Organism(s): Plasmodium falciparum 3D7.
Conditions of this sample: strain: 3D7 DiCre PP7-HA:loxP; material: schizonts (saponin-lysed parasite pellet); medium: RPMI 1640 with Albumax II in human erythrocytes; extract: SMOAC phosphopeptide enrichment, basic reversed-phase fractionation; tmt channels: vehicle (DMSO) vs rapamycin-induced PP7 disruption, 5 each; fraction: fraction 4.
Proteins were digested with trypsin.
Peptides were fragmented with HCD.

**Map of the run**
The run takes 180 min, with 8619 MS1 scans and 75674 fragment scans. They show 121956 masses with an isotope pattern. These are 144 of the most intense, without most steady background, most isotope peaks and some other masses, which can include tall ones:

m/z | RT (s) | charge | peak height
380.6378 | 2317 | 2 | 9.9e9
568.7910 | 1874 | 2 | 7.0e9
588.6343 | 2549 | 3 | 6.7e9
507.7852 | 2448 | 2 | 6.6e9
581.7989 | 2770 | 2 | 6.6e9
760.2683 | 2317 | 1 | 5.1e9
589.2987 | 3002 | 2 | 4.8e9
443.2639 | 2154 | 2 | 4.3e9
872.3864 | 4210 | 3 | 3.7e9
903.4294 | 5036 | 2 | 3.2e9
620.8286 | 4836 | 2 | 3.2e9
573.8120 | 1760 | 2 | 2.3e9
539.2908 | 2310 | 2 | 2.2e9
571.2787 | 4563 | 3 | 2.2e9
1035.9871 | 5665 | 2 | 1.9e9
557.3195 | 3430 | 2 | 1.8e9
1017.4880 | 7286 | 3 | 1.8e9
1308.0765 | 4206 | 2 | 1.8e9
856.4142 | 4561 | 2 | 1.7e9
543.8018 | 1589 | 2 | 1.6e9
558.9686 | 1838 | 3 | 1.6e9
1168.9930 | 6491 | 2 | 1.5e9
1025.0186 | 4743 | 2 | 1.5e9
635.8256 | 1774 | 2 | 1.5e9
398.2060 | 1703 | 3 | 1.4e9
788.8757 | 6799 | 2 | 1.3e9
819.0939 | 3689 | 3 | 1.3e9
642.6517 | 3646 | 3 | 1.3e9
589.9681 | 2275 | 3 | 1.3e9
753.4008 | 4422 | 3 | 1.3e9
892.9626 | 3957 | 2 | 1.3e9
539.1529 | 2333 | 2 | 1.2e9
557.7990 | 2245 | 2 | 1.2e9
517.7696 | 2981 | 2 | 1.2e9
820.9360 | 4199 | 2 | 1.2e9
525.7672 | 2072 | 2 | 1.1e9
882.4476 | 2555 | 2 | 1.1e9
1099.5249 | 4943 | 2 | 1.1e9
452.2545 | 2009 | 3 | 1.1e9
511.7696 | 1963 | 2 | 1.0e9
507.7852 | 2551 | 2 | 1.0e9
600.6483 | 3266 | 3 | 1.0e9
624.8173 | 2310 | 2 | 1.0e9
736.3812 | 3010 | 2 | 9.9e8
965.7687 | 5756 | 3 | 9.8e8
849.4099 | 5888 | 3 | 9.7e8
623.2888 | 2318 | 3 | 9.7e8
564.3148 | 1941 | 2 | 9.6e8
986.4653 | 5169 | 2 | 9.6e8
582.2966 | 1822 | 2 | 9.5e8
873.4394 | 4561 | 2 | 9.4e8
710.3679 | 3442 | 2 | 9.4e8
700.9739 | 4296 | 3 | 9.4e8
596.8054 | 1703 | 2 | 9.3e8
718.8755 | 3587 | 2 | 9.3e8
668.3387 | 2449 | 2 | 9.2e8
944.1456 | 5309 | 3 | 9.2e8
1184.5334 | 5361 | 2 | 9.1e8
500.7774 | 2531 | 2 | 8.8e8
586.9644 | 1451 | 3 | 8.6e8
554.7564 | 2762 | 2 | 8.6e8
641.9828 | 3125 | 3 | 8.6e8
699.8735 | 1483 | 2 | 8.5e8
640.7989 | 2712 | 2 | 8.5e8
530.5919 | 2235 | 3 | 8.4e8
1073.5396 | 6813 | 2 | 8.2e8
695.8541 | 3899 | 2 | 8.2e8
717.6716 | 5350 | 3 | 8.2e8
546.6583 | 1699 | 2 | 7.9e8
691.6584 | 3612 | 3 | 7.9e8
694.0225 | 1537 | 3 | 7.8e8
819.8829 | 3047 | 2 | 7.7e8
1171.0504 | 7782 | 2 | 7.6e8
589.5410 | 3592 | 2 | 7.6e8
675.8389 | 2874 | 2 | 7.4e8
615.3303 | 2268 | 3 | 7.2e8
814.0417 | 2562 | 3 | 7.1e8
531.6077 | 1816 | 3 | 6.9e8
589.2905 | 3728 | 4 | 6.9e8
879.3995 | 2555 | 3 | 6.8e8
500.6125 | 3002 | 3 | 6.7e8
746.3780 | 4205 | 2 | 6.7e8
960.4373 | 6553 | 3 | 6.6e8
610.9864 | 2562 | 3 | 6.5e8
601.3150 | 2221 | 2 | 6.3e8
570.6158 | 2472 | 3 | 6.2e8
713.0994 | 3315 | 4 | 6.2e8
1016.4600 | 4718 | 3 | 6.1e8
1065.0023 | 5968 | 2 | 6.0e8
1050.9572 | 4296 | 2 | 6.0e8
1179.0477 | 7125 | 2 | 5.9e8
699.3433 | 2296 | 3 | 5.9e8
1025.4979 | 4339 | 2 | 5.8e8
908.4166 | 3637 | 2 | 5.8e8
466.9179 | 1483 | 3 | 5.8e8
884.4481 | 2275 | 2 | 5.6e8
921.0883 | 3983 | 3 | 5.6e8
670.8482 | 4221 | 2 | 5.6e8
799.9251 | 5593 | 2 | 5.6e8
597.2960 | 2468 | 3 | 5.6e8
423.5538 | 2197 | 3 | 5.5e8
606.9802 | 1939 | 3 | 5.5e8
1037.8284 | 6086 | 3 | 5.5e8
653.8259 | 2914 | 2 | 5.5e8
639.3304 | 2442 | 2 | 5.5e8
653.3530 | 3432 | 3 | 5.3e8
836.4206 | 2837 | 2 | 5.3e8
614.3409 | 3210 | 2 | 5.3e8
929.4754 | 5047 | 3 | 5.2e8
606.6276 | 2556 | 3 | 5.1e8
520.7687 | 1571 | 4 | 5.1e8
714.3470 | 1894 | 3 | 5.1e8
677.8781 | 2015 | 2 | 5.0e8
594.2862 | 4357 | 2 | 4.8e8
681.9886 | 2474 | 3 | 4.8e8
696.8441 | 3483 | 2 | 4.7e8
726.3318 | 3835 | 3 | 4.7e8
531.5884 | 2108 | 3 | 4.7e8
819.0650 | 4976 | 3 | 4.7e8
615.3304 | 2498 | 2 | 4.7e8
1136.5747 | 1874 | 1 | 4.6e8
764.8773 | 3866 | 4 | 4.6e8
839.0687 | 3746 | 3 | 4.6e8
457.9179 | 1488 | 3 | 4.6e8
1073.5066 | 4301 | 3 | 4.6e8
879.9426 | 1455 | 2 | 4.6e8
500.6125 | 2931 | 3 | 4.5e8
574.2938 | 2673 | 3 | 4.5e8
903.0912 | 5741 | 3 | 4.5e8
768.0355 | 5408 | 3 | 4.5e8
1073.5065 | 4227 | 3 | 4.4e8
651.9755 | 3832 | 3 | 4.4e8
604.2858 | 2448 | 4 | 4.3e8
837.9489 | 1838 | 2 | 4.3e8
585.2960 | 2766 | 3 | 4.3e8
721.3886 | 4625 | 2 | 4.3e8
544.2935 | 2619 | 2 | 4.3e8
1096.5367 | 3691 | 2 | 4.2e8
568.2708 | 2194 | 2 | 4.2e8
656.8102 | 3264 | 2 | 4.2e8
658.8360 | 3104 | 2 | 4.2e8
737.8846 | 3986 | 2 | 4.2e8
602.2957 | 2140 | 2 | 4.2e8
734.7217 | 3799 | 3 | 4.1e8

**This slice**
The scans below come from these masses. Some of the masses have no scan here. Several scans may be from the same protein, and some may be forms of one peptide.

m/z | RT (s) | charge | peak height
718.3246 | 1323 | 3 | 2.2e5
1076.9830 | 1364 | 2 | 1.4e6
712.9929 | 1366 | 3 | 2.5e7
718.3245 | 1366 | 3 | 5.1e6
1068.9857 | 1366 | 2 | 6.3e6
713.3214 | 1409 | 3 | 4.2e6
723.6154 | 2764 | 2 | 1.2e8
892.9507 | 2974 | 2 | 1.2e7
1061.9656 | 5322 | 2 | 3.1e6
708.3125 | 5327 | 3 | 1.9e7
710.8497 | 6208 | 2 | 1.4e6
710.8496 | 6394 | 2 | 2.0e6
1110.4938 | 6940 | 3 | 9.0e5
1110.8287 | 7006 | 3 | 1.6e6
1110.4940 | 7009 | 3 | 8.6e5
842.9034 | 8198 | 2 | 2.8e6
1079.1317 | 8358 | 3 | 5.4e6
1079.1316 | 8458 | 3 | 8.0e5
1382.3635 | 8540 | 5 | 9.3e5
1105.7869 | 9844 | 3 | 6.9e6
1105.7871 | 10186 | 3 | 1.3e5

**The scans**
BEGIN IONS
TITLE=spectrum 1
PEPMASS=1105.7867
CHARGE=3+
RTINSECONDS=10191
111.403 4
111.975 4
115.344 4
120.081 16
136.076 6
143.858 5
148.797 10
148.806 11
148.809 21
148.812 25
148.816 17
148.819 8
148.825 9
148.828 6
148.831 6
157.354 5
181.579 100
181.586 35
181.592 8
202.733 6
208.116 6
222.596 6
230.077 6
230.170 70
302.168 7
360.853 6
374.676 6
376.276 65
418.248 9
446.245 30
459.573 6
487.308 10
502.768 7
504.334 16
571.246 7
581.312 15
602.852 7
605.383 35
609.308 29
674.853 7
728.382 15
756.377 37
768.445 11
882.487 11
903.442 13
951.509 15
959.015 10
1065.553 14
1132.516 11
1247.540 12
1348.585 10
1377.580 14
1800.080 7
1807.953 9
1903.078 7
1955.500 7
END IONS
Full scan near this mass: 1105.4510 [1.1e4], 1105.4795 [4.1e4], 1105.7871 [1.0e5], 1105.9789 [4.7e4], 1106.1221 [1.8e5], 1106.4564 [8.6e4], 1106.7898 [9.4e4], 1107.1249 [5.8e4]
Sequences that fit:
1. (tmt)-ESYFFNDDEIS(ph)DTS(ph)LNS(ph)NYTQK(tmt)	weak, 40%
2. (tmt)-ESYFFNDDEIS(ph)DT(ph)SLNS(ph)NYTQK(tmt)	very weak, 30%
3. (tmt)-ESYFFNDDEISDT(ph)S(ph)LNS(ph)NYTQK(tmt)	very weak, 25%
The doubt is over which residue is modified.
Peak identities for the leading candidate: 120.081 imm F | 136.076 imm Y | 230.077 int. ND | 230.170 intact tag | 376.276 y1 | 418.248 a2 | 446.245 b2 | 487.308 y2-NH3 | 504.334 y2 | 581.312 a3 | 605.383 y3 | 609.308 b3 | 728.382 a4 | 756.377 b4 | 768.445 y4 | 882.487 y5 | 903.442 b5 | 951.509 y6-H3PO4 | 1065.553 y7-H3PO4 | 1132.516 b7 | 1247.540 b8

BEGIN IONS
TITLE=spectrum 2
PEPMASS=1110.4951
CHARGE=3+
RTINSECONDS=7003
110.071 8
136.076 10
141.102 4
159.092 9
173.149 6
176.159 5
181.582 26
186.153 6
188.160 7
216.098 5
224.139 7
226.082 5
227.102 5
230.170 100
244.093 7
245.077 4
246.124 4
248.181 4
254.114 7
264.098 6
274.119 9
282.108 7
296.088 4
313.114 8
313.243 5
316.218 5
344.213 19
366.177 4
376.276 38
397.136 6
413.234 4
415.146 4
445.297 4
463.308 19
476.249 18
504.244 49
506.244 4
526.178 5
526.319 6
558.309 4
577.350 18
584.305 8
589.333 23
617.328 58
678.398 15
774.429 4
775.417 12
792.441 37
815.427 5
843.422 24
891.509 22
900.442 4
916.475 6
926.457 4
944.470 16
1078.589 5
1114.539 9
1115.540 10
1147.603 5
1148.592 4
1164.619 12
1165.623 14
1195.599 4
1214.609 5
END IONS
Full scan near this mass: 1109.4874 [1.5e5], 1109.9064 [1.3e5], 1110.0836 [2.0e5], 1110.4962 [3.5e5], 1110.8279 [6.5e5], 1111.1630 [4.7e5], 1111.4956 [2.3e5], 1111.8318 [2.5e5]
Sequences that fit:
1. (tmt)-NC(cam)LPETTS(ph)VNES(ph)TEDVSWVNTNSK(tmt)	very weak, 30%
2. (tmt)-NC(cam)LPETT(ph)SVNES(ph)TEDVSWVNTNSK(tmt)	very weak, 20%
3. (tmt)-NC(cam)LPETTS(ph)VNEST(ph)EDVSWVNTNSK(tmt)	very weak, 20%
4. (tmt)-NC(cam)LPETT(ph)SVNEST(ph)EDVSWVNTNSK(tmt)	very weak, 10%
5. another sequence or form	very weak, 20%
The doubt is over which residue is modified.
Peak identities for the leading candidate: 159.092 imm W | 216.098 int. NT | 226.082 int. NE-H2O | 227.102 int. PE | 230.170 intact tag | 244.093 int. NE | 245.077 int. ED | 246.124 int. SW-CO | 274.119 int. SW | 316.218 a1 | 344.213 b1 | 376.276 y1 | 445.297 y2-H2O | 463.308 y2 | 476.249 a2 | 504.244 b2 | 577.350 y3 | 589.333 a3 | 617.328 b3 | 678.398 y4 | 774.429 y5-H2O | 775.417 y5-NH3 | 792.441 y5 | 815.427 a5 | 843.422 b5 | 891.509 y6 | 916.475 a6 | 926.457 b6-H2O | 944.470 b6 | 1114.539 b8-H3PO4 | 1115.540 b8-H3PO4 M+1 | 1147.603 y8-NH3 | 1164.619 y8 | 1165.623 y8 M+1

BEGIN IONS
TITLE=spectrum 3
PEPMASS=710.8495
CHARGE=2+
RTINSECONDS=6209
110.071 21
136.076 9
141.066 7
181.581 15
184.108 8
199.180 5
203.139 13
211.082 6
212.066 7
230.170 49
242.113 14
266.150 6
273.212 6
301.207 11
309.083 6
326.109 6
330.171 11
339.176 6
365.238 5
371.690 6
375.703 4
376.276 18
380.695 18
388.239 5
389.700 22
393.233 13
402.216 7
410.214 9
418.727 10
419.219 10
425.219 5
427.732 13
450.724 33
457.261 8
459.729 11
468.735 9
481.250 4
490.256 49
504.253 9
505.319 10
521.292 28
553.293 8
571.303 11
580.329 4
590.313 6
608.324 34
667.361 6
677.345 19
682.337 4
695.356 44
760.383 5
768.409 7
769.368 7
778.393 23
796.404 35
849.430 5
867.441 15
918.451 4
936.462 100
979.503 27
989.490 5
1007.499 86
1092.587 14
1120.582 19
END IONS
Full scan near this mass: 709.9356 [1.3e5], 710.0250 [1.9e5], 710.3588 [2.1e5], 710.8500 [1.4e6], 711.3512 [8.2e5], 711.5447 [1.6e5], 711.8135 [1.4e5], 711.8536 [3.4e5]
Sequences that fit:
1. (tmt)-YQSSTAS(ph)ALIA	strong, 95%
Peak identities: 136.076 imm Y | 203.139 y2 | 230.170 intact tag | 365.238 a1 | 393.233 b1 | 521.292 b2 | 580.329 a3 | 590.313 b3-H2O | 608.324 b3 | 667.361 a4 | 677.345 b4-H2O | 695.356 b4 | 768.409 a5 | 778.393 b5-H2O | 796.404 b5 | 849.430 b6-H2O | 867.441 b6 | 936.462 b7-H3PO4 | 1007.499 b8-H3PO4 | 1120.582 b9-H3PO4

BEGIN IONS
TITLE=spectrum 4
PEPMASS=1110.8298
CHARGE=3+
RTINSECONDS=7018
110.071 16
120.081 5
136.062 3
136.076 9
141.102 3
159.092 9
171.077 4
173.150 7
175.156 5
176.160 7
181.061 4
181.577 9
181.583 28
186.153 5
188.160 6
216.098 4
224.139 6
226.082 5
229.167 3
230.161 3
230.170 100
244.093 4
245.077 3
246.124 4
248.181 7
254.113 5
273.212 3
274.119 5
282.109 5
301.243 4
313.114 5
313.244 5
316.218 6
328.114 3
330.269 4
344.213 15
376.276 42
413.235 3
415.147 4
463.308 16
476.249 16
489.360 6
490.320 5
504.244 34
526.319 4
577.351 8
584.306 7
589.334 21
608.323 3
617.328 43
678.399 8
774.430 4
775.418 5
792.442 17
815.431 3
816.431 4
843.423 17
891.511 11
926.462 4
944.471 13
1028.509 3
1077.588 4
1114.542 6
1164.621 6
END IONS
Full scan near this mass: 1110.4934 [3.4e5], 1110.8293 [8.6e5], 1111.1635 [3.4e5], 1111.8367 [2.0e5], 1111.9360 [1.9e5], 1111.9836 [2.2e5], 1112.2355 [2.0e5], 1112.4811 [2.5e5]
Sequences that fit:
1. (tmt)-NC(cam)LPETTS(ph)VNES(ph)TEDVSWVNTNSK(tmt) as its M+1 isotope	very weak, 35%
2. (tmt)-NC(cam)LPETTS(ph)VNEST(ph)EDVSWVNTNSK(tmt) as its M+1 isotope	very weak, 20%
3. (tmt)-NC(cam)LPETT(ph)SVNES(ph)TEDVSWVNTNSK(tmt) as its M+1 isotope	very weak, 20%
4. (tmt)-NC(cam)LPETT(ph)SVNEST(ph)EDVSWVNTNSK(tmt) as its M+1 isotope	very weak, 10%
The doubt is over which residue is modified.
Peak identities for the leading candidate: 159.092 imm W | 216.098 int. NT | 226.082 int. NE-H2O | 230.170 intact tag | 244.093 int. NE | 245.077 int. ED | 246.124 int. SW-CO | 274.119 int. SW | 316.218 a1 | 344.213 b1 | 376.276 y1 | 463.308 y2 | 476.249 a2 | 504.244 b2 | 577.351 y3 | 589.334 a3 | 617.328 b3 | 678.399 y4 | 774.430 y5-H2O | 775.418 y5-NH3 | 792.442 y5 | 815.431 a5 | 816.431 a5 M+1 | 843.423 b5 | 891.511 y6 | 926.462 b6-H2O | 944.471 b6 | 1077.588 y7 | 1114.542 b8-H3PO4 | 1164.621 y8

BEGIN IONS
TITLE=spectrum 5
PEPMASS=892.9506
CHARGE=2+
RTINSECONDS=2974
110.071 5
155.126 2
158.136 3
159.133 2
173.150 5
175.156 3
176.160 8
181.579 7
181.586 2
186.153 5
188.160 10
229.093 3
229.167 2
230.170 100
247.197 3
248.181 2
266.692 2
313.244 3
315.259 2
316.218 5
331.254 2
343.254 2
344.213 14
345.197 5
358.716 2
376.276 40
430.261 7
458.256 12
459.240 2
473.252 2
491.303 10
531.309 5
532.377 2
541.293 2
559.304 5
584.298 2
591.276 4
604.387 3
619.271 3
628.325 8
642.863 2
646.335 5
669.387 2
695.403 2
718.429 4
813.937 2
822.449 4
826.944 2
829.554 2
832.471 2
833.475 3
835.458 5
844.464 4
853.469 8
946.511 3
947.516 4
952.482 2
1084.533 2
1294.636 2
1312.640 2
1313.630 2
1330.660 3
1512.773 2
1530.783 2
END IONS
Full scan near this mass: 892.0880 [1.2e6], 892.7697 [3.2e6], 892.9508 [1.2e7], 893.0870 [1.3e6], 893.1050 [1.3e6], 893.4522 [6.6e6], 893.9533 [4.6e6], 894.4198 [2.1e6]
Sequences that fit:
1. (tmt)-NNTS(ph)INNNIDK(tmt)	very strong, 98%
Peak identities: 230.170 intact tag | 316.218 a1 | 344.213 b1 | 376.276 y1 | 430.261 a2 | 458.256 b2 | 491.303 y2 | 531.309 a3 | 541.293 b3-H2O | 559.304 b3 | 604.387 y3 | 628.325 b4-H3PO4 | 718.429 y4 | 832.471 y5 | 946.511 y6

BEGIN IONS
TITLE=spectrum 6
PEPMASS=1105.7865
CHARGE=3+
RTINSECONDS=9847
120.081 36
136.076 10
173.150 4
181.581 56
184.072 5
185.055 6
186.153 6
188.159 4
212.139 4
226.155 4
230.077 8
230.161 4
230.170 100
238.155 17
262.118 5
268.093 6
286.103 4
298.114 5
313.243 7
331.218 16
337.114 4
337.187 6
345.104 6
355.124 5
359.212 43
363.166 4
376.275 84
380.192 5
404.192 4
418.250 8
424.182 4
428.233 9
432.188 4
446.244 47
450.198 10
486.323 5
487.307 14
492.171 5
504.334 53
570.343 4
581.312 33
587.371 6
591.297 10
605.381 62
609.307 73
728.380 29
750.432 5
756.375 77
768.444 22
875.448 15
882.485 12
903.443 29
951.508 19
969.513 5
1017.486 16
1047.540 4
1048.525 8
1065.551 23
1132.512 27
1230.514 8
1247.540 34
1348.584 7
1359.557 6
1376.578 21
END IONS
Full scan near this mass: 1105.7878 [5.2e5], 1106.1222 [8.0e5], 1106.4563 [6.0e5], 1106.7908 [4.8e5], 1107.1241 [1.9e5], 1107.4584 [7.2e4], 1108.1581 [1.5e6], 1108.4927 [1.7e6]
Sequences that fit:
1. (tmt)-ESYFFNDDEIS(ph)DTS(ph)LNS(ph)NYTQK(tmt)	weak, 45%
2. (tmt)-ESYFFNDDEIS(ph)DT(ph)SLNS(ph)NYTQK(tmt)	very weak, 30%
3. (tmt)-ESYFFNDDEISDT(ph)S(ph)LNS(ph)NYTQK(tmt)	very weak, 25%
The doubt is over which residue is modified.
Peak identities for the leading candidate: 120.081 imm F | 136.076 imm Y | 230.077 int. ND | 230.170 intact tag | 262.118 int. FN | 331.218 a1 | 345.104 int. NDD | 359.212 b1 | 376.275 y1 | 418.250 a2 | 428.233 b2-H2O | 446.244 b2 | 486.323 y2-H2O | 487.307 y2-NH3 | 492.171 int. FNDD | 504.334 y2 | 581.312 a3 | 587.371 y3-H2O | 591.297 b3-H2O | 605.381 y3 | 609.307 b3 | 728.380 a4 | 750.432 y4-H2O | 756.375 b4 | 768.444 y4 | 875.448 a5 | 882.485 y5 | 903.443 b5 | 951.508 y6-H3PO4 | 1017.486 b6 | 1065.551 y7-H3PO4 | 1132.512 b7 | 1230.514 b8-NH3 | 1247.540 b8 | 1348.584 a9 | 1359.557 b9-NH3 | 1376.578 b9

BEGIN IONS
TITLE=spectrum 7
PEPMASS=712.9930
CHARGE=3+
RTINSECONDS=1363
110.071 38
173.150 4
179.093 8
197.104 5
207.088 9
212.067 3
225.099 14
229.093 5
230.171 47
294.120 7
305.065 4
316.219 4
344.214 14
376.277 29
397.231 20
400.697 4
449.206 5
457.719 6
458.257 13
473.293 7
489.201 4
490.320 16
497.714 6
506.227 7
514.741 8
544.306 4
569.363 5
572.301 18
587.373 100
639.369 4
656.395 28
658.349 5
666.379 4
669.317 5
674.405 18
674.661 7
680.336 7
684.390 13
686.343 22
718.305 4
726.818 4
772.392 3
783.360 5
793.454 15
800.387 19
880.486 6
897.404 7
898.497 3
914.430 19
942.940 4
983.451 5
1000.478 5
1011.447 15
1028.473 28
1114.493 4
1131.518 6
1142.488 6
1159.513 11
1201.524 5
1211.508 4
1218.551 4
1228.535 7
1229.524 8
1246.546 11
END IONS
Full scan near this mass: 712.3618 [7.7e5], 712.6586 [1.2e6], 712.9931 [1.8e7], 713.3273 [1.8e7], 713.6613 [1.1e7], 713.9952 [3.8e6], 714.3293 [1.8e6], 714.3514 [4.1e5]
Sequences that fit:
1. (tmt)-NNNNNNNMSHS(ph)PNK(tmt)	very strong, 98%
Peak identities: 110.071 imm H | 197.104 int. SH-CO | 207.088 int. SH-H2O | 225.099 int. SH | 229.093 int. NN | 230.171 intact tag | 305.065 int. HS(ph) | 316.219 a1 | 344.214 b1 | 376.277 y1 | 397.231 y5-H3PO4²⁺ | 458.257 b2 | 473.293 y2-NH3 | 490.320 y2 | 544.306 a3 | 569.363 y3-H2O | 572.301 b3 | 587.373 y3 | 656.395 y4-H3PO4 | 658.349 a4 | 669.317 b4-NH3 | 680.336 precursor-H3PO4³⁺ | 686.343 b4 | 726.818 b11-H3PO4²⁺ | 772.392 a5 | 783.360 b5-NH3 | 793.454 y5-H3PO4 | 800.387 b5 | 880.486 y6-H3PO4 | 897.404 b6-NH3 | 914.430 b6 | 1000.478 a7 | 1011.447 b7-NH3 | 1028.473 b7 | 1131.518 a8 | 1142.488 b8-NH3 | 1159.513 b8 | 1218.551 a9 | 1228.535 b9-H2O | 1229.524 b9-NH3 | 1246.546 b9

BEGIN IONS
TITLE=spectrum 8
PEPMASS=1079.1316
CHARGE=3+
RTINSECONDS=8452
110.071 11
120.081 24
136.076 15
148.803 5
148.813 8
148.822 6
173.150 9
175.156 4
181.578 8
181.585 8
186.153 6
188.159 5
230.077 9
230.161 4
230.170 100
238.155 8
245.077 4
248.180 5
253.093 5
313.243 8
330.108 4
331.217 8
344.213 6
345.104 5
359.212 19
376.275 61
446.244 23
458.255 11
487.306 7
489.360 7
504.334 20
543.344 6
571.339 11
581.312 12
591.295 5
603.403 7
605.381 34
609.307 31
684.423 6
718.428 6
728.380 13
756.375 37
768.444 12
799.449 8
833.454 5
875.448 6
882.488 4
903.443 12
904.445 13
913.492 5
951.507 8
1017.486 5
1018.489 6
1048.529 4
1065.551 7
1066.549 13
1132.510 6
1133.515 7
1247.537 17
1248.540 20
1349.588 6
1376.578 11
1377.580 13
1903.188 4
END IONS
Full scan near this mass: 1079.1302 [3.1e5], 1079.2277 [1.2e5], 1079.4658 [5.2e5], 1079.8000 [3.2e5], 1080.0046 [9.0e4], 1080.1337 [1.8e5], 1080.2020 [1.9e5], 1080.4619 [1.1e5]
Sequences that fit:
1. (tmt)-ESYFFNDDEISDTS(ph)LNS(ph)NYTQK(tmt)	weak, 40%
2. (tmt)-ESYFFNDDEIS(ph)DTSLNS(ph)NYTQK(tmt)	very weak, 30%
3. (tmt)-ESYFFNDDEISDT(ph)SLNS(ph)NYTQK(tmt)	very weak, 25%
The doubt is over which residue is modified.
Peak identities for the leading candidate: 120.081 imm F | 136.076 imm Y | 230.077 int. ND | 230.170 intact tag | 245.077 int. DE | 331.217 a1 | 345.104 int. NDD | 359.212 b1 | 376.275 y1 | 446.244 b2 | 487.306 y2-NH3 | 504.334 y2 | 581.312 a3 | 591.295 b3-H2O | 605.381 y3 | 609.307 b3 | 728.380 a4 | 756.375 b4 | 768.444 y4 | 875.448 a5 | 882.488 y5 | 903.443 b5 | 904.445 b5 M+1 | 951.507 y6-H3PO4 | 1017.486 b6 | 1018.489 b6 M+1 | 1065.551 y7-H3PO4 | 1132.510 b7 | 1133.515 b7 M+1 | 1247.537 b8 | 1248.540 b8 M+1 | 1376.578 b9 | 1377.580 b9 M+1

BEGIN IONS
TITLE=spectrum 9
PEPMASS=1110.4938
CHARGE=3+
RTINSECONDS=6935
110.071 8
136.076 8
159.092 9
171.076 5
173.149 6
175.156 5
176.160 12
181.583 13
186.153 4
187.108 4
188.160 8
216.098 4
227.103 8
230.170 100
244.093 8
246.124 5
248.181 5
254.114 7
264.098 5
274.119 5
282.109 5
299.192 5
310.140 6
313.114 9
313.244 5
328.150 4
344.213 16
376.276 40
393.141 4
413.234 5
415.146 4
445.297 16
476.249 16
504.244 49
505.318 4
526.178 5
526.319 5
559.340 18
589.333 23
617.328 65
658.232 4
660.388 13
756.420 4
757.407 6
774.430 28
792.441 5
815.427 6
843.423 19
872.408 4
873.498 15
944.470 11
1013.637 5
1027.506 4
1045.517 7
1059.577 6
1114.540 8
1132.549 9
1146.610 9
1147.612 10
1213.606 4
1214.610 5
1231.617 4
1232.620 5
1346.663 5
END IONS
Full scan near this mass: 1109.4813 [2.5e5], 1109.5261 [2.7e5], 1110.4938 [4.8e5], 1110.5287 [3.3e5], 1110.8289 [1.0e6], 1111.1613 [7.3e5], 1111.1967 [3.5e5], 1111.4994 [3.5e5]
Sequences that fit:
1. (tmt)-NC(cam)LPETTSVNES(ph)TEDVSWVNTNS(ph)K(tmt)	weak, 55%
2. (tmt)-NC(cam)LPETTSVNEST(ph)EDVSWVNTNS(ph)K(tmt)	very weak, 35%
3. (tmt)-NC(cam)LPETTSVNESTEDVS(ph)WVNTNS(ph)K(tmt)	very weak, 5%
The doubt is over which residue is modified.
Peak identities for the leading candidate: 159.092 imm W | 187.108 int. SV | 216.098 int. NT | 227.103 int. PE | 230.170 intact tag | 244.093 int. NE | 246.124 int. SW-CO | 274.119 int. SW | 310.140 int. PET-H2O | 328.150 int. PET | 344.213 b1 | 376.276 y1 | 445.297 y2-H3PO4 | 476.249 a2 | 504.244 b2 | 559.340 y3-H3PO4 | 589.333 a3 | 617.328 b3 | 660.388 y4-H3PO4 | 774.430 y5-H3PO4 | 815.427 a5 | 843.423 b5 | 872.408 y5 | 873.498 y6-H3PO4 | 944.470 b6 | 1027.506 b7-H2O | 1045.517 b7 | 1059.577 y7-H3PO4 | 1114.540 b8-H2O | 1132.549 b8 | 1146.610 y8-H3PO4 | 1147.612 y8-H3PO4 M+1 | 1213.606 b9-H2O | 1214.610 b9-H2O M+1 | 1231.617 b9 | 1232.620 b9 M+1

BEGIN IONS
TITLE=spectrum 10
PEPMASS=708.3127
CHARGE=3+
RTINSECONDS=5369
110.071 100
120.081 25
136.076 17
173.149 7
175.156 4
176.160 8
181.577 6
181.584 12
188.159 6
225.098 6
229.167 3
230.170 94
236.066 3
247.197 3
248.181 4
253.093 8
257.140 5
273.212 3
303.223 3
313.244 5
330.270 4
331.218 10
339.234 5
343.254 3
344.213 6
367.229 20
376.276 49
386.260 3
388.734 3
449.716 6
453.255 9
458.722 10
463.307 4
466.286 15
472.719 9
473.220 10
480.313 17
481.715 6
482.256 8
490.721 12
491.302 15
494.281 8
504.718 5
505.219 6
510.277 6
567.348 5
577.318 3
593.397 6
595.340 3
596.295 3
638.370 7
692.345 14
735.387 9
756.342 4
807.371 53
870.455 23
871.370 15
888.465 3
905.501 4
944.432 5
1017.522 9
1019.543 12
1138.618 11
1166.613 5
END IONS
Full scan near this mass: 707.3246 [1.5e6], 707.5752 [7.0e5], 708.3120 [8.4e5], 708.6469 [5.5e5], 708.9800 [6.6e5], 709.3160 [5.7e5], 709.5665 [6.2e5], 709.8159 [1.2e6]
Sequences that fit:
1. (tmt)-TYM(ox)DDHFYS(ph)FDK(tmt)	very strong, 99%
Peak identities: 110.071 imm H | 120.081 imm F | 136.076 imm Y | 230.170 intact tag | 303.223 a1 | 331.218 b1 | 376.276 y1 | 466.286 a2 | 491.302 y2 | 494.281 b2 | 504.718 b6²⁺ | 505.219 b6²⁺ M+1 | 577.318 b3-CH4SO | 638.370 y3 | 692.345 b4-CH4SO | 756.342 b4 | 807.371 b5-CH4SO | 870.455 y5-H3PO4 | 871.370 b5 | 944.432 b6-CH4SO | 1017.522 y6-H3PO4

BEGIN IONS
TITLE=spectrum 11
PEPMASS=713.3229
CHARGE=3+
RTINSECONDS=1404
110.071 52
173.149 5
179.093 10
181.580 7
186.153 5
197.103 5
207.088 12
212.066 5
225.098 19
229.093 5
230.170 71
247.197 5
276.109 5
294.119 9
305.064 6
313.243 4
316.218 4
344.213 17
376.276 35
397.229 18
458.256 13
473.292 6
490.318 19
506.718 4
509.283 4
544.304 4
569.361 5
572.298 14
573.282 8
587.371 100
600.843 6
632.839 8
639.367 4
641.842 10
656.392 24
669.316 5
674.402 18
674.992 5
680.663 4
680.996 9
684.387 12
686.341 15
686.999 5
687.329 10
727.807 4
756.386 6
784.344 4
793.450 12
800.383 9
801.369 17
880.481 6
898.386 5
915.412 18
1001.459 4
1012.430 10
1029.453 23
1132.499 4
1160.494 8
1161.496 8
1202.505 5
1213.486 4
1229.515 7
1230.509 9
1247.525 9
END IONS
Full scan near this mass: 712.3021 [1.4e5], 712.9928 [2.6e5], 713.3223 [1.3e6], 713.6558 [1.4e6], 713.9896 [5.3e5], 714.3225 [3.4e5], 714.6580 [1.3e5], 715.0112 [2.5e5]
Relative to scan 7, the neutral mass is about 0.99 Da heavier. Shared peaks include that scan's b1, b2, b3, b4, y1, y2 and y3. Moved by the same mass: that scan's b5 to 801.369, b6 to 915.412, b7 to 1029.453, b8 to 1160.494.
Sequences that fit:
1. (tmt)-NNNNN(deam)NNMS(ph)HSPNK(tmt)	moderate, 65%
2. (tmt)-NNNNNN(deam)NMS(ph)HSPNK(tmt)	very weak, 15%
3. another sequence or form	very weak, 20%
Peak identities for the leading candidate: 110.071 imm H | 197.103 int. HS-CO | 207.088 int. HS-H2O | 225.098 int. HS | 229.093 int. NN | 230.170 intact tag | 305.064 int. S(ph)H | 316.218 a1 | 344.213 b1 | 376.276 y1 | 397.229 y5-H2O²⁺ | 458.256 b2 | 473.292 y2-NH3 | 490.318 y2 | 544.304 a3 | 569.361 y3-H2O | 572.298 b3 | 587.371 y3 | 656.392 y4-H2O | 669.316 b4-NH3 | 674.402 y4 | 680.663 precursor-H3PO4³⁺ | 680.996 precursor-H3PO4³⁺ M+1 | 686.341 b4 | 784.344 b5-NH3 | 793.450 y5-H2O | 801.369 b5 | 880.481 y6-H3PO4 | 898.386 b6-NH3 | 915.412 b6 | 1001.459 a7 | 1012.430 b7-NH3 | 1029.453 b7 | 1132.499 a8 | 1160.494 b8 | 1161.496 b8 M+1 | 1229.515 b9-H3PO4 | 1230.509 b9-H3PO4 M+1

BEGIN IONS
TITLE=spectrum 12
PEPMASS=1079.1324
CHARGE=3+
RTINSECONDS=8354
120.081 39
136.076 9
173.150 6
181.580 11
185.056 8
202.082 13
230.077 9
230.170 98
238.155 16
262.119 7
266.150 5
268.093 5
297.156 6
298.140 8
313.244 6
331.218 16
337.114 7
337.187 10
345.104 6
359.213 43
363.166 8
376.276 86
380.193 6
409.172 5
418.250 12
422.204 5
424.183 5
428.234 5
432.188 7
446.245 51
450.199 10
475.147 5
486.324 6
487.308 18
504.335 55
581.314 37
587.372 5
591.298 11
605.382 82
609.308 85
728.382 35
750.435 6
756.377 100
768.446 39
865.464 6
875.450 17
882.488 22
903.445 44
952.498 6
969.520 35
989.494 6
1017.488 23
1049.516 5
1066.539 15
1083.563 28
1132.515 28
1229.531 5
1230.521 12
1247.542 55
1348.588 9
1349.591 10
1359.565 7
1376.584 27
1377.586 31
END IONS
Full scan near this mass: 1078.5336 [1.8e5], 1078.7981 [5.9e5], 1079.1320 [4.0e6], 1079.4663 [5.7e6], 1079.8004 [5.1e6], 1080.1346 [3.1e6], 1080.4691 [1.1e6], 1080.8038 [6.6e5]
Sequences that fit:
1. (tmt)-ESYFFNDDEIS(ph)DTS(ph)LNSNYTQK(tmt)	weak, 40%
2. (tmt)-ESYFFNDDEIS(ph)DT(ph)SLNSNYTQK(tmt)	very weak, 35%
3. (tmt)-ESYFFNDDEISDT(ph)S(ph)LNSNYTQK(tmt)	very weak, 20%
The doubt is over which residue is modified.
Peak identities for the leading candidate: 120.081 imm F | 136.076 imm Y | 202.082 int. NS | 230.077 int. ND | 230.170 intact tag | 262.119 int. FN | 331.218 a1 | 345.104 int. NDD | 359.213 b1 | 376.276 y1 | 418.250 a2 | 428.234 b2-H2O | 446.245 b2 | 486.324 y2-H2O | 487.308 y2-NH3 | 504.335 y2 | 581.314 a3 | 587.372 y3-H2O | 591.298 b3-H2O | 605.382 y3 | 609.308 b3 | 728.382 a4 | 750.435 y4-H2O | 756.377 b4 | 768.446 y4 | 865.464 y5-NH3 | 875.450 a5 | 882.488 y5 | 903.445 b5 | 952.498 y6-NH3 | 969.520 y6 | 989.494 a6 | 1017.488 b6 | 1066.539 y7-NH3 | 1083.563 y7 | 1132.515 b7 | 1229.531 b8-H2O | 1230.521 b8-NH3 | 1247.542 b8 | 1348.588 a9 | 1349.591 a9 M+1 | 1359.565 b9-NH3 | 1376.584 b9 | 1377.586 b9 M+1

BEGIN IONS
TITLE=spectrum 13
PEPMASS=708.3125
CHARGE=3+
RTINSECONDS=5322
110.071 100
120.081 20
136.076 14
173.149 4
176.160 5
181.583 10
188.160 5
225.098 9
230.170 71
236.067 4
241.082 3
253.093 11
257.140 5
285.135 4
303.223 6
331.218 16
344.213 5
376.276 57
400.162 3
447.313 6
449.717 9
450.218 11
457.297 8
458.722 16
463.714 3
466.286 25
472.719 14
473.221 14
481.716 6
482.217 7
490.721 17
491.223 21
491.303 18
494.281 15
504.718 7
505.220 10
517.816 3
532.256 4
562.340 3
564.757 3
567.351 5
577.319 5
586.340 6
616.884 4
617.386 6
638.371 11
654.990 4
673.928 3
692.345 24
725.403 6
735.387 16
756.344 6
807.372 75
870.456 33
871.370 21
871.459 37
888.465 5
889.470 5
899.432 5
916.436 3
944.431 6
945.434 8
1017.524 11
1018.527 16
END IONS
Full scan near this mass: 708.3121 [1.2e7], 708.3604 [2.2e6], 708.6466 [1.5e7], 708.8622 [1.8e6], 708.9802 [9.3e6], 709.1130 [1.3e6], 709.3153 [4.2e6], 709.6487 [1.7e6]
Same precursor as scan 10. The peaks in common include that scan's b1, b2, b4, b5, b6²⁺, y1, y2 and y3.
Sequences that fit:
1. (tmt)-TYM(ox)DDHFYS(ph)FDK(tmt)	strong, 90%
2. (tmt)-TYM(ox)DDHFY(ph)SFDK(tmt)	very weak, 5%
The doubt is over which residue is modified.
Peak identities for the leading candidate: 110.071 imm H | 120.081 imm F | 136.076 imm Y | 225.098 int. DH-CO | 230.170 intact tag | 253.093 int. DH | 257.140 int. HF-CO | 285.135 int. HF | 303.223 a1 | 331.218 b1 | 376.276 y1 | 400.162 int. DHF | 466.286 a2 | 491.303 y2 | 494.281 b2 | 504.718 b6²⁺ | 577.319 b3-CH4SO | 638.371 y3 | 692.345 b4-CH4SO | 756.344 b4 | 807.372 b5-CH4SO | 870.456 y5-H3PO4 | 871.370 b5 | 944.431 b6-CH4SO | 1017.524 y6-H3PO4

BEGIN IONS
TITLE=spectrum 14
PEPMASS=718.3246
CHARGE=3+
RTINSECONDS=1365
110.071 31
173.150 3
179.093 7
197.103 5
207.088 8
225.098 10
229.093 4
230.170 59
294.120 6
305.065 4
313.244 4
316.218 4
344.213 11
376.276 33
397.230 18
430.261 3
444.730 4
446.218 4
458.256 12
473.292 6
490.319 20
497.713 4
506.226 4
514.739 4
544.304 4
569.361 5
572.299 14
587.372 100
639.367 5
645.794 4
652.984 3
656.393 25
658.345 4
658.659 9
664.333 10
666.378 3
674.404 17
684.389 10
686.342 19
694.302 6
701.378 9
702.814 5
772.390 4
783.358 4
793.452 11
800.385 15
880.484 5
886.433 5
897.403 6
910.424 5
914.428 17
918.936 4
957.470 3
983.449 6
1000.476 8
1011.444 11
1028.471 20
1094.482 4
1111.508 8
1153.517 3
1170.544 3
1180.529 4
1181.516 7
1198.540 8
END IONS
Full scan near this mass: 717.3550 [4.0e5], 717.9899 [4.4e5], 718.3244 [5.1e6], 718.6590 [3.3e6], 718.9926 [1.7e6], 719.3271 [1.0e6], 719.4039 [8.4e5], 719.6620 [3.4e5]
Compared with scan 7, the neutral mass is about 15.99 Da heavier. The peaks in common include scan 7's b3, b4, b5, b6, b7, y1, y2 and y3.
Sequences that fit:
1. (tmt)-NNNNNNNM(ox)SHS(ph)PNK(tmt)	strong, 95%
Peak identities: 110.071 imm H | 197.103 int. SH-CO | 207.088 int. SH-H2O | 225.098 int. SH | 229.093 int. NN | 230.170 intact tag | 305.065 int. HS(ph) | 316.218 a1 | 344.213 b1 | 376.276 y1 | 397.230 y5-H3PO4²⁺ | 430.261 a2 | 446.218 y5²⁺ | 458.256 b2 | 473.292 y2-NH3 | 490.319 y2 | 544.304 a3 | 569.361 y3-H2O | 572.299 b3 | 587.372 y3 | 656.393 y4-H3PO4 | 658.345 a4 | 686.342 b4 | 772.390 a5 | 783.358 b5-NH3 | 793.452 y5-H3PO4 | 800.385 b5 | 880.484 y6-H3PO4 | 886.433 a6 | 897.403 b6-NH3 | 914.428 b6 | 1000.476 a7 | 1011.444 b7-NH3 | 1028.471 b7 | 1111.508 b8-CH4SO | 1198.540 b9-CH4SO

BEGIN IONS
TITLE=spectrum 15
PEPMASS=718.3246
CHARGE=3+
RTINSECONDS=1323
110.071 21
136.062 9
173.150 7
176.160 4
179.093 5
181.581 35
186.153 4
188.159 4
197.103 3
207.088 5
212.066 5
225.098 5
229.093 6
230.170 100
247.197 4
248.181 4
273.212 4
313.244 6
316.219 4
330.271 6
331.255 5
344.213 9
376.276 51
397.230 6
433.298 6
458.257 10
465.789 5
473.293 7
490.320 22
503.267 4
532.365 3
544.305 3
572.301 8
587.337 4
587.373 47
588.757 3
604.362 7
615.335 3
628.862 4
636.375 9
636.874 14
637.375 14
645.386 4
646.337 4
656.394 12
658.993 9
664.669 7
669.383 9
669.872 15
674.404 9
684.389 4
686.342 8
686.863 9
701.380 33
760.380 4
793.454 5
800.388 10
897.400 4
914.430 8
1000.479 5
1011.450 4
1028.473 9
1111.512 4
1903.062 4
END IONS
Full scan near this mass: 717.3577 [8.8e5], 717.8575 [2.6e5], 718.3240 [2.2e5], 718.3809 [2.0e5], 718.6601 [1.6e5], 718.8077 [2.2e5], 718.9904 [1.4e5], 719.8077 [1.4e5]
The same precursor as scan 14. Shared peaks include that scan's b3, b4, b5, b6, b7, y1, y2 and y3.
Sequences that fit:
1. (tmt)-NNNNNNNM(ox)SHS(ph)PNK(tmt)	strong, 90%
2. (tmt)-NNNNNNNM(ox)S(ph)HSPNK(tmt)	very weak, 5%
The doubt is over which residue is modified.
Peak identities for the leading candidate: 110.071 imm H | 230.170 intact tag | 316.219 a1 | 344.213 b1 | 376.276 y1 | 397.230 y5-H3PO4²⁺ | 458.257 b2 | 473.293 y2-NH3 | 490.320 y2 | 544.305 a3 | 572.301 b3 | 587.373 y3 | 656.394 y4-H3PO4 | 686.342 b4 | 793.454 y5-H3PO4 | 800.388 b5 | 897.400 b6-NH3 | 914.430 b6 | 1000.479 a7 | 1011.450 b7-NH3 | 1028.473 b7 | 1111.512 b8-CH4SO

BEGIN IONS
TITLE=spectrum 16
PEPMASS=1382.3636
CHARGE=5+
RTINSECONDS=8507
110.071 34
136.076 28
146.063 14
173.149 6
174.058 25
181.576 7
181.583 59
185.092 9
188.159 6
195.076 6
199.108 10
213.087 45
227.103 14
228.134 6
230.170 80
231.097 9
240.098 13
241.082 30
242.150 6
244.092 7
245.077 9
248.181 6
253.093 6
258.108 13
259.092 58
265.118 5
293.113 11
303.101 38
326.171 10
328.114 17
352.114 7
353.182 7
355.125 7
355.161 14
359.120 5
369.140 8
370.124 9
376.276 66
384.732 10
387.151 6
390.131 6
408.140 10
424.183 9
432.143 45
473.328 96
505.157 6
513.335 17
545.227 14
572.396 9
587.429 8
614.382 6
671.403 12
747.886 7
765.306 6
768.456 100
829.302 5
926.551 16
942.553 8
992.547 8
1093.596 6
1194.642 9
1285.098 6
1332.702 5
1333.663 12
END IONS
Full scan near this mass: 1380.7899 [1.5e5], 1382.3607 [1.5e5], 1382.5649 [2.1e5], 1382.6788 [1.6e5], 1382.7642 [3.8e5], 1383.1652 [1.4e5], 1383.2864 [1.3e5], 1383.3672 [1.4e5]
Sequences that fit: no reliable match

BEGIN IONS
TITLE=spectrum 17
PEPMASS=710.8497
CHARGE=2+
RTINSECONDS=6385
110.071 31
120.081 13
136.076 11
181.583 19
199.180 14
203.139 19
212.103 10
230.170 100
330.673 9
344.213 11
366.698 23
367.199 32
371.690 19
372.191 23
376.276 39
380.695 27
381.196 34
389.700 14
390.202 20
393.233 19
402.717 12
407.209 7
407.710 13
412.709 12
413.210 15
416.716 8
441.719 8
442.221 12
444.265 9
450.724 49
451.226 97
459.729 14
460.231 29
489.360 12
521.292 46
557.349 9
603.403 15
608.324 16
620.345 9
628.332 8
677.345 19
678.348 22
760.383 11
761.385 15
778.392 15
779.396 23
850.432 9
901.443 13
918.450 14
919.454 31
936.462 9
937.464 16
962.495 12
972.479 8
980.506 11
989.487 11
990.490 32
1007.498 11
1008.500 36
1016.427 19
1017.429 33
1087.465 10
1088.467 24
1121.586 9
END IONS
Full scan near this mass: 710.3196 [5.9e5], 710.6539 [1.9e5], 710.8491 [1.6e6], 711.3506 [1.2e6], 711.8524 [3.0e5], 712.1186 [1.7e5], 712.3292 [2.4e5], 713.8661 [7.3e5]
The same precursor as scan 3, but 3 min later. A modification may sit on another residue here, which would move the fragments between the two sites. Recurring here: that scan's b1, b2, b3 and y2.
Sequences that fit:
1. (tmt)-YQSS(ph)TASALIA	moderate, 75%
2. (tmt)-YQSST(ph)ASALIA	very weak, 25%
The doubt is over which residue is modified.
Peak identities for the leading candidate: 136.076 imm Y | 203.139 y2 | 230.170 intact tag | 393.233 b1 | 521.292 b2 | 608.324 b3 | 677.345 b4-H3PO4 | 778.392 b5-H3PO4 | 936.462 b7-H3PO4 | 1007.498 b8-H3PO4 | 1016.427 b7-H2O | 1017.429 b7-NH3 | 1087.465 b8-H2O | 1088.467 b8-NH3

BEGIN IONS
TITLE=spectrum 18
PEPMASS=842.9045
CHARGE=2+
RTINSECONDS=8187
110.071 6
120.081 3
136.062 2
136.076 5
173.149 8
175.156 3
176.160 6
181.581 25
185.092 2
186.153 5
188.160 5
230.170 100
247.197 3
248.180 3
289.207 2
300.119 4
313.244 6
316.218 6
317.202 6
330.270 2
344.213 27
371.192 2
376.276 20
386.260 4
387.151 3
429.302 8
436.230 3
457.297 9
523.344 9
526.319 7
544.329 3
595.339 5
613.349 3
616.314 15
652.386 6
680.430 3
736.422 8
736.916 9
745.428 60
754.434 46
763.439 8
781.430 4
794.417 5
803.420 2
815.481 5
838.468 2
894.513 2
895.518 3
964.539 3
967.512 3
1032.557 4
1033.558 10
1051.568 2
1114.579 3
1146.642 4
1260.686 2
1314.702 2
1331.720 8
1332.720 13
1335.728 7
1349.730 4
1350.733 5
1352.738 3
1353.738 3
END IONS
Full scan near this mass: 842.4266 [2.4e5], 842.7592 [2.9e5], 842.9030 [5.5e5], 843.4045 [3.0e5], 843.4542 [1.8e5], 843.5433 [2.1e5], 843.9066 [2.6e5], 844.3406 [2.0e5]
Sequences that fit:
1. (tmt)-NLS(ph)S(ph)LEEFK(tmt)	very strong, 99%
Peak identities: 120.081 imm F | 230.170 intact tag | 316.218 a1 | 344.213 b1 | 376.276 y1 | 429.302 a2 | 457.297 b2 | 523.344 y2 | 526.319 b3-H3PO4 | 652.386 y3 | 781.430 y4 | 894.513 y5

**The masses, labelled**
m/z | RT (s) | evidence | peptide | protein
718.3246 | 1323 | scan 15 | (tmt)-NNNNNNNM(ox)SHS(ph)PNK(tmt) (site uncertain) | ADP-ribosylation factor GTPase-activating protein, putative (C0H4G3)
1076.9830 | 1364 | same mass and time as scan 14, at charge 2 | (tmt)-NNNNNNNM(ox)SHS(ph)PNK(tmt) | ADP-ribosylation factor GTPase-activating protein, putative (C0H4G3)
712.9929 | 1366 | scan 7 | (tmt)-NNNNNNNMSHS(ph)PNK(tmt) | ADP-ribosylation factor GTPase-activating protein, putative (C0H4G3)
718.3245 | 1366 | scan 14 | (tmt)-NNNNNNNM(ox)SHS(ph)PNK(tmt) | ADP-ribosylation factor GTPase-activating protein, putative (C0H4G3)
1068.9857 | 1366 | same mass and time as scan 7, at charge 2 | (tmt)-NNNNNNNMSHS(ph)PNK(tmt) | ADP-ribosylation factor GTPase-activating protein, putative (C0H4G3)
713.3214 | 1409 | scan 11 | (tmt)-NNNNN(deam)NNMS(ph)HSPNK(tmt) (uncertain) | ADP-ribosylation factor GTPase-activating protein, putative (C0H4G3)
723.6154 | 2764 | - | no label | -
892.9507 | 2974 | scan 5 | (tmt)-NNTS(ph)INNNIDK(tmt) | ADP-ribosylation factor GTPase-activating protein, putative (C0H4G3)
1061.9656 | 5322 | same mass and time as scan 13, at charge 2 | (tmt)-TYM(ox)DDHFYS(ph)FDK(tmt) (site uncertain) | ADP-ribosylation factor GTPase-activating protein, putative (C0H4G3)
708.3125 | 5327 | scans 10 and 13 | (tmt)-TYM(ox)DDHFYS(ph)FDK(tmt) | ADP-ribosylation factor GTPase-activating protein, putative (C0H4G3)
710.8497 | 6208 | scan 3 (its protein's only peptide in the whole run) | (tmt)-YQSSTAS(ph)ALIA | 40S ribosomal protein S15 (Q8IDB0) (rests on one peptide)
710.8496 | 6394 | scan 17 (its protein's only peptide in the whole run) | (tmt)-YQSS(ph)TASALIA (site uncertain) | 40S ribosomal protein S15 (Q8IDB0) (rests on one peptide)
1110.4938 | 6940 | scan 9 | (tmt)-NC(cam)LPETTSVNES(ph)TEDVSWVNTNS(ph)K(tmt) (site uncertain) | ADP-ribosylation factor GTPase-activating protein, putative (C0H4G3)
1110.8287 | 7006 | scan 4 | (tmt)-NC(cam)LPETTS(ph)VNES(ph)TEDVSWVNTNSK(tmt) as its M+1 isotope (site uncertain) | ADP-ribosylation factor GTPase-activating protein, putative (C0H4G3)
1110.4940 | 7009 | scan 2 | (tmt)-NC(cam)LPETTS(ph)VNES(ph)TEDVSWVNTNSK(tmt) (site uncertain) | ADP-ribosylation factor GTPase-activating protein, putative (C0H4G3)
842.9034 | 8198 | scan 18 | (tmt)-NLS(ph)S(ph)LEEFK(tmt) | ADP-ribosylation factor GTPase-activating protein, putative (C0H4G3)
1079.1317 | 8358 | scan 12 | (tmt)-ESYFFNDDEIS(ph)DTS(ph)LNSNYTQK(tmt) (site uncertain) | ADP-ribosylation factor GTPase-activating protein, putative (C0H4G3)
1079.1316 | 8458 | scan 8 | (tmt)-ESYFFNDDEISDTS(ph)LNS(ph)NYTQK(tmt) (site uncertain) | ADP-ribosylation factor GTPase-activating protein, putative (C0H4G3)
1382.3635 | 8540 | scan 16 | no label | -
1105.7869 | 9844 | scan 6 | (tmt)-ESYFFNDDEIS(ph)DTS(ph)LNS(ph)NYTQK(tmt) (site uncertain) | ADP-ribosylation factor GTPase-activating protein, putative (C0H4G3)
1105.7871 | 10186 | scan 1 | (tmt)-ESYFFNDDEIS(ph)DTS(ph)LNS(ph)NYTQK(tmt) (site uncertain) | ADP-ribosylation factor GTPase-activating protein, putative (C0H4G3)

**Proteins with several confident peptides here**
- Scans 1, 2, 4, 5, 6, 7, 8, 9, 10, 11, 12, 13, 14, 15 and 18: 6 peptides of ADP-ribosylation factor GTPase-activating protein, putative (PF3D7_0526200.1, C0H4G3). These scans cover residues 145-168, 219-230, 247-279, 351-359 and 369-382 of its 506 residues.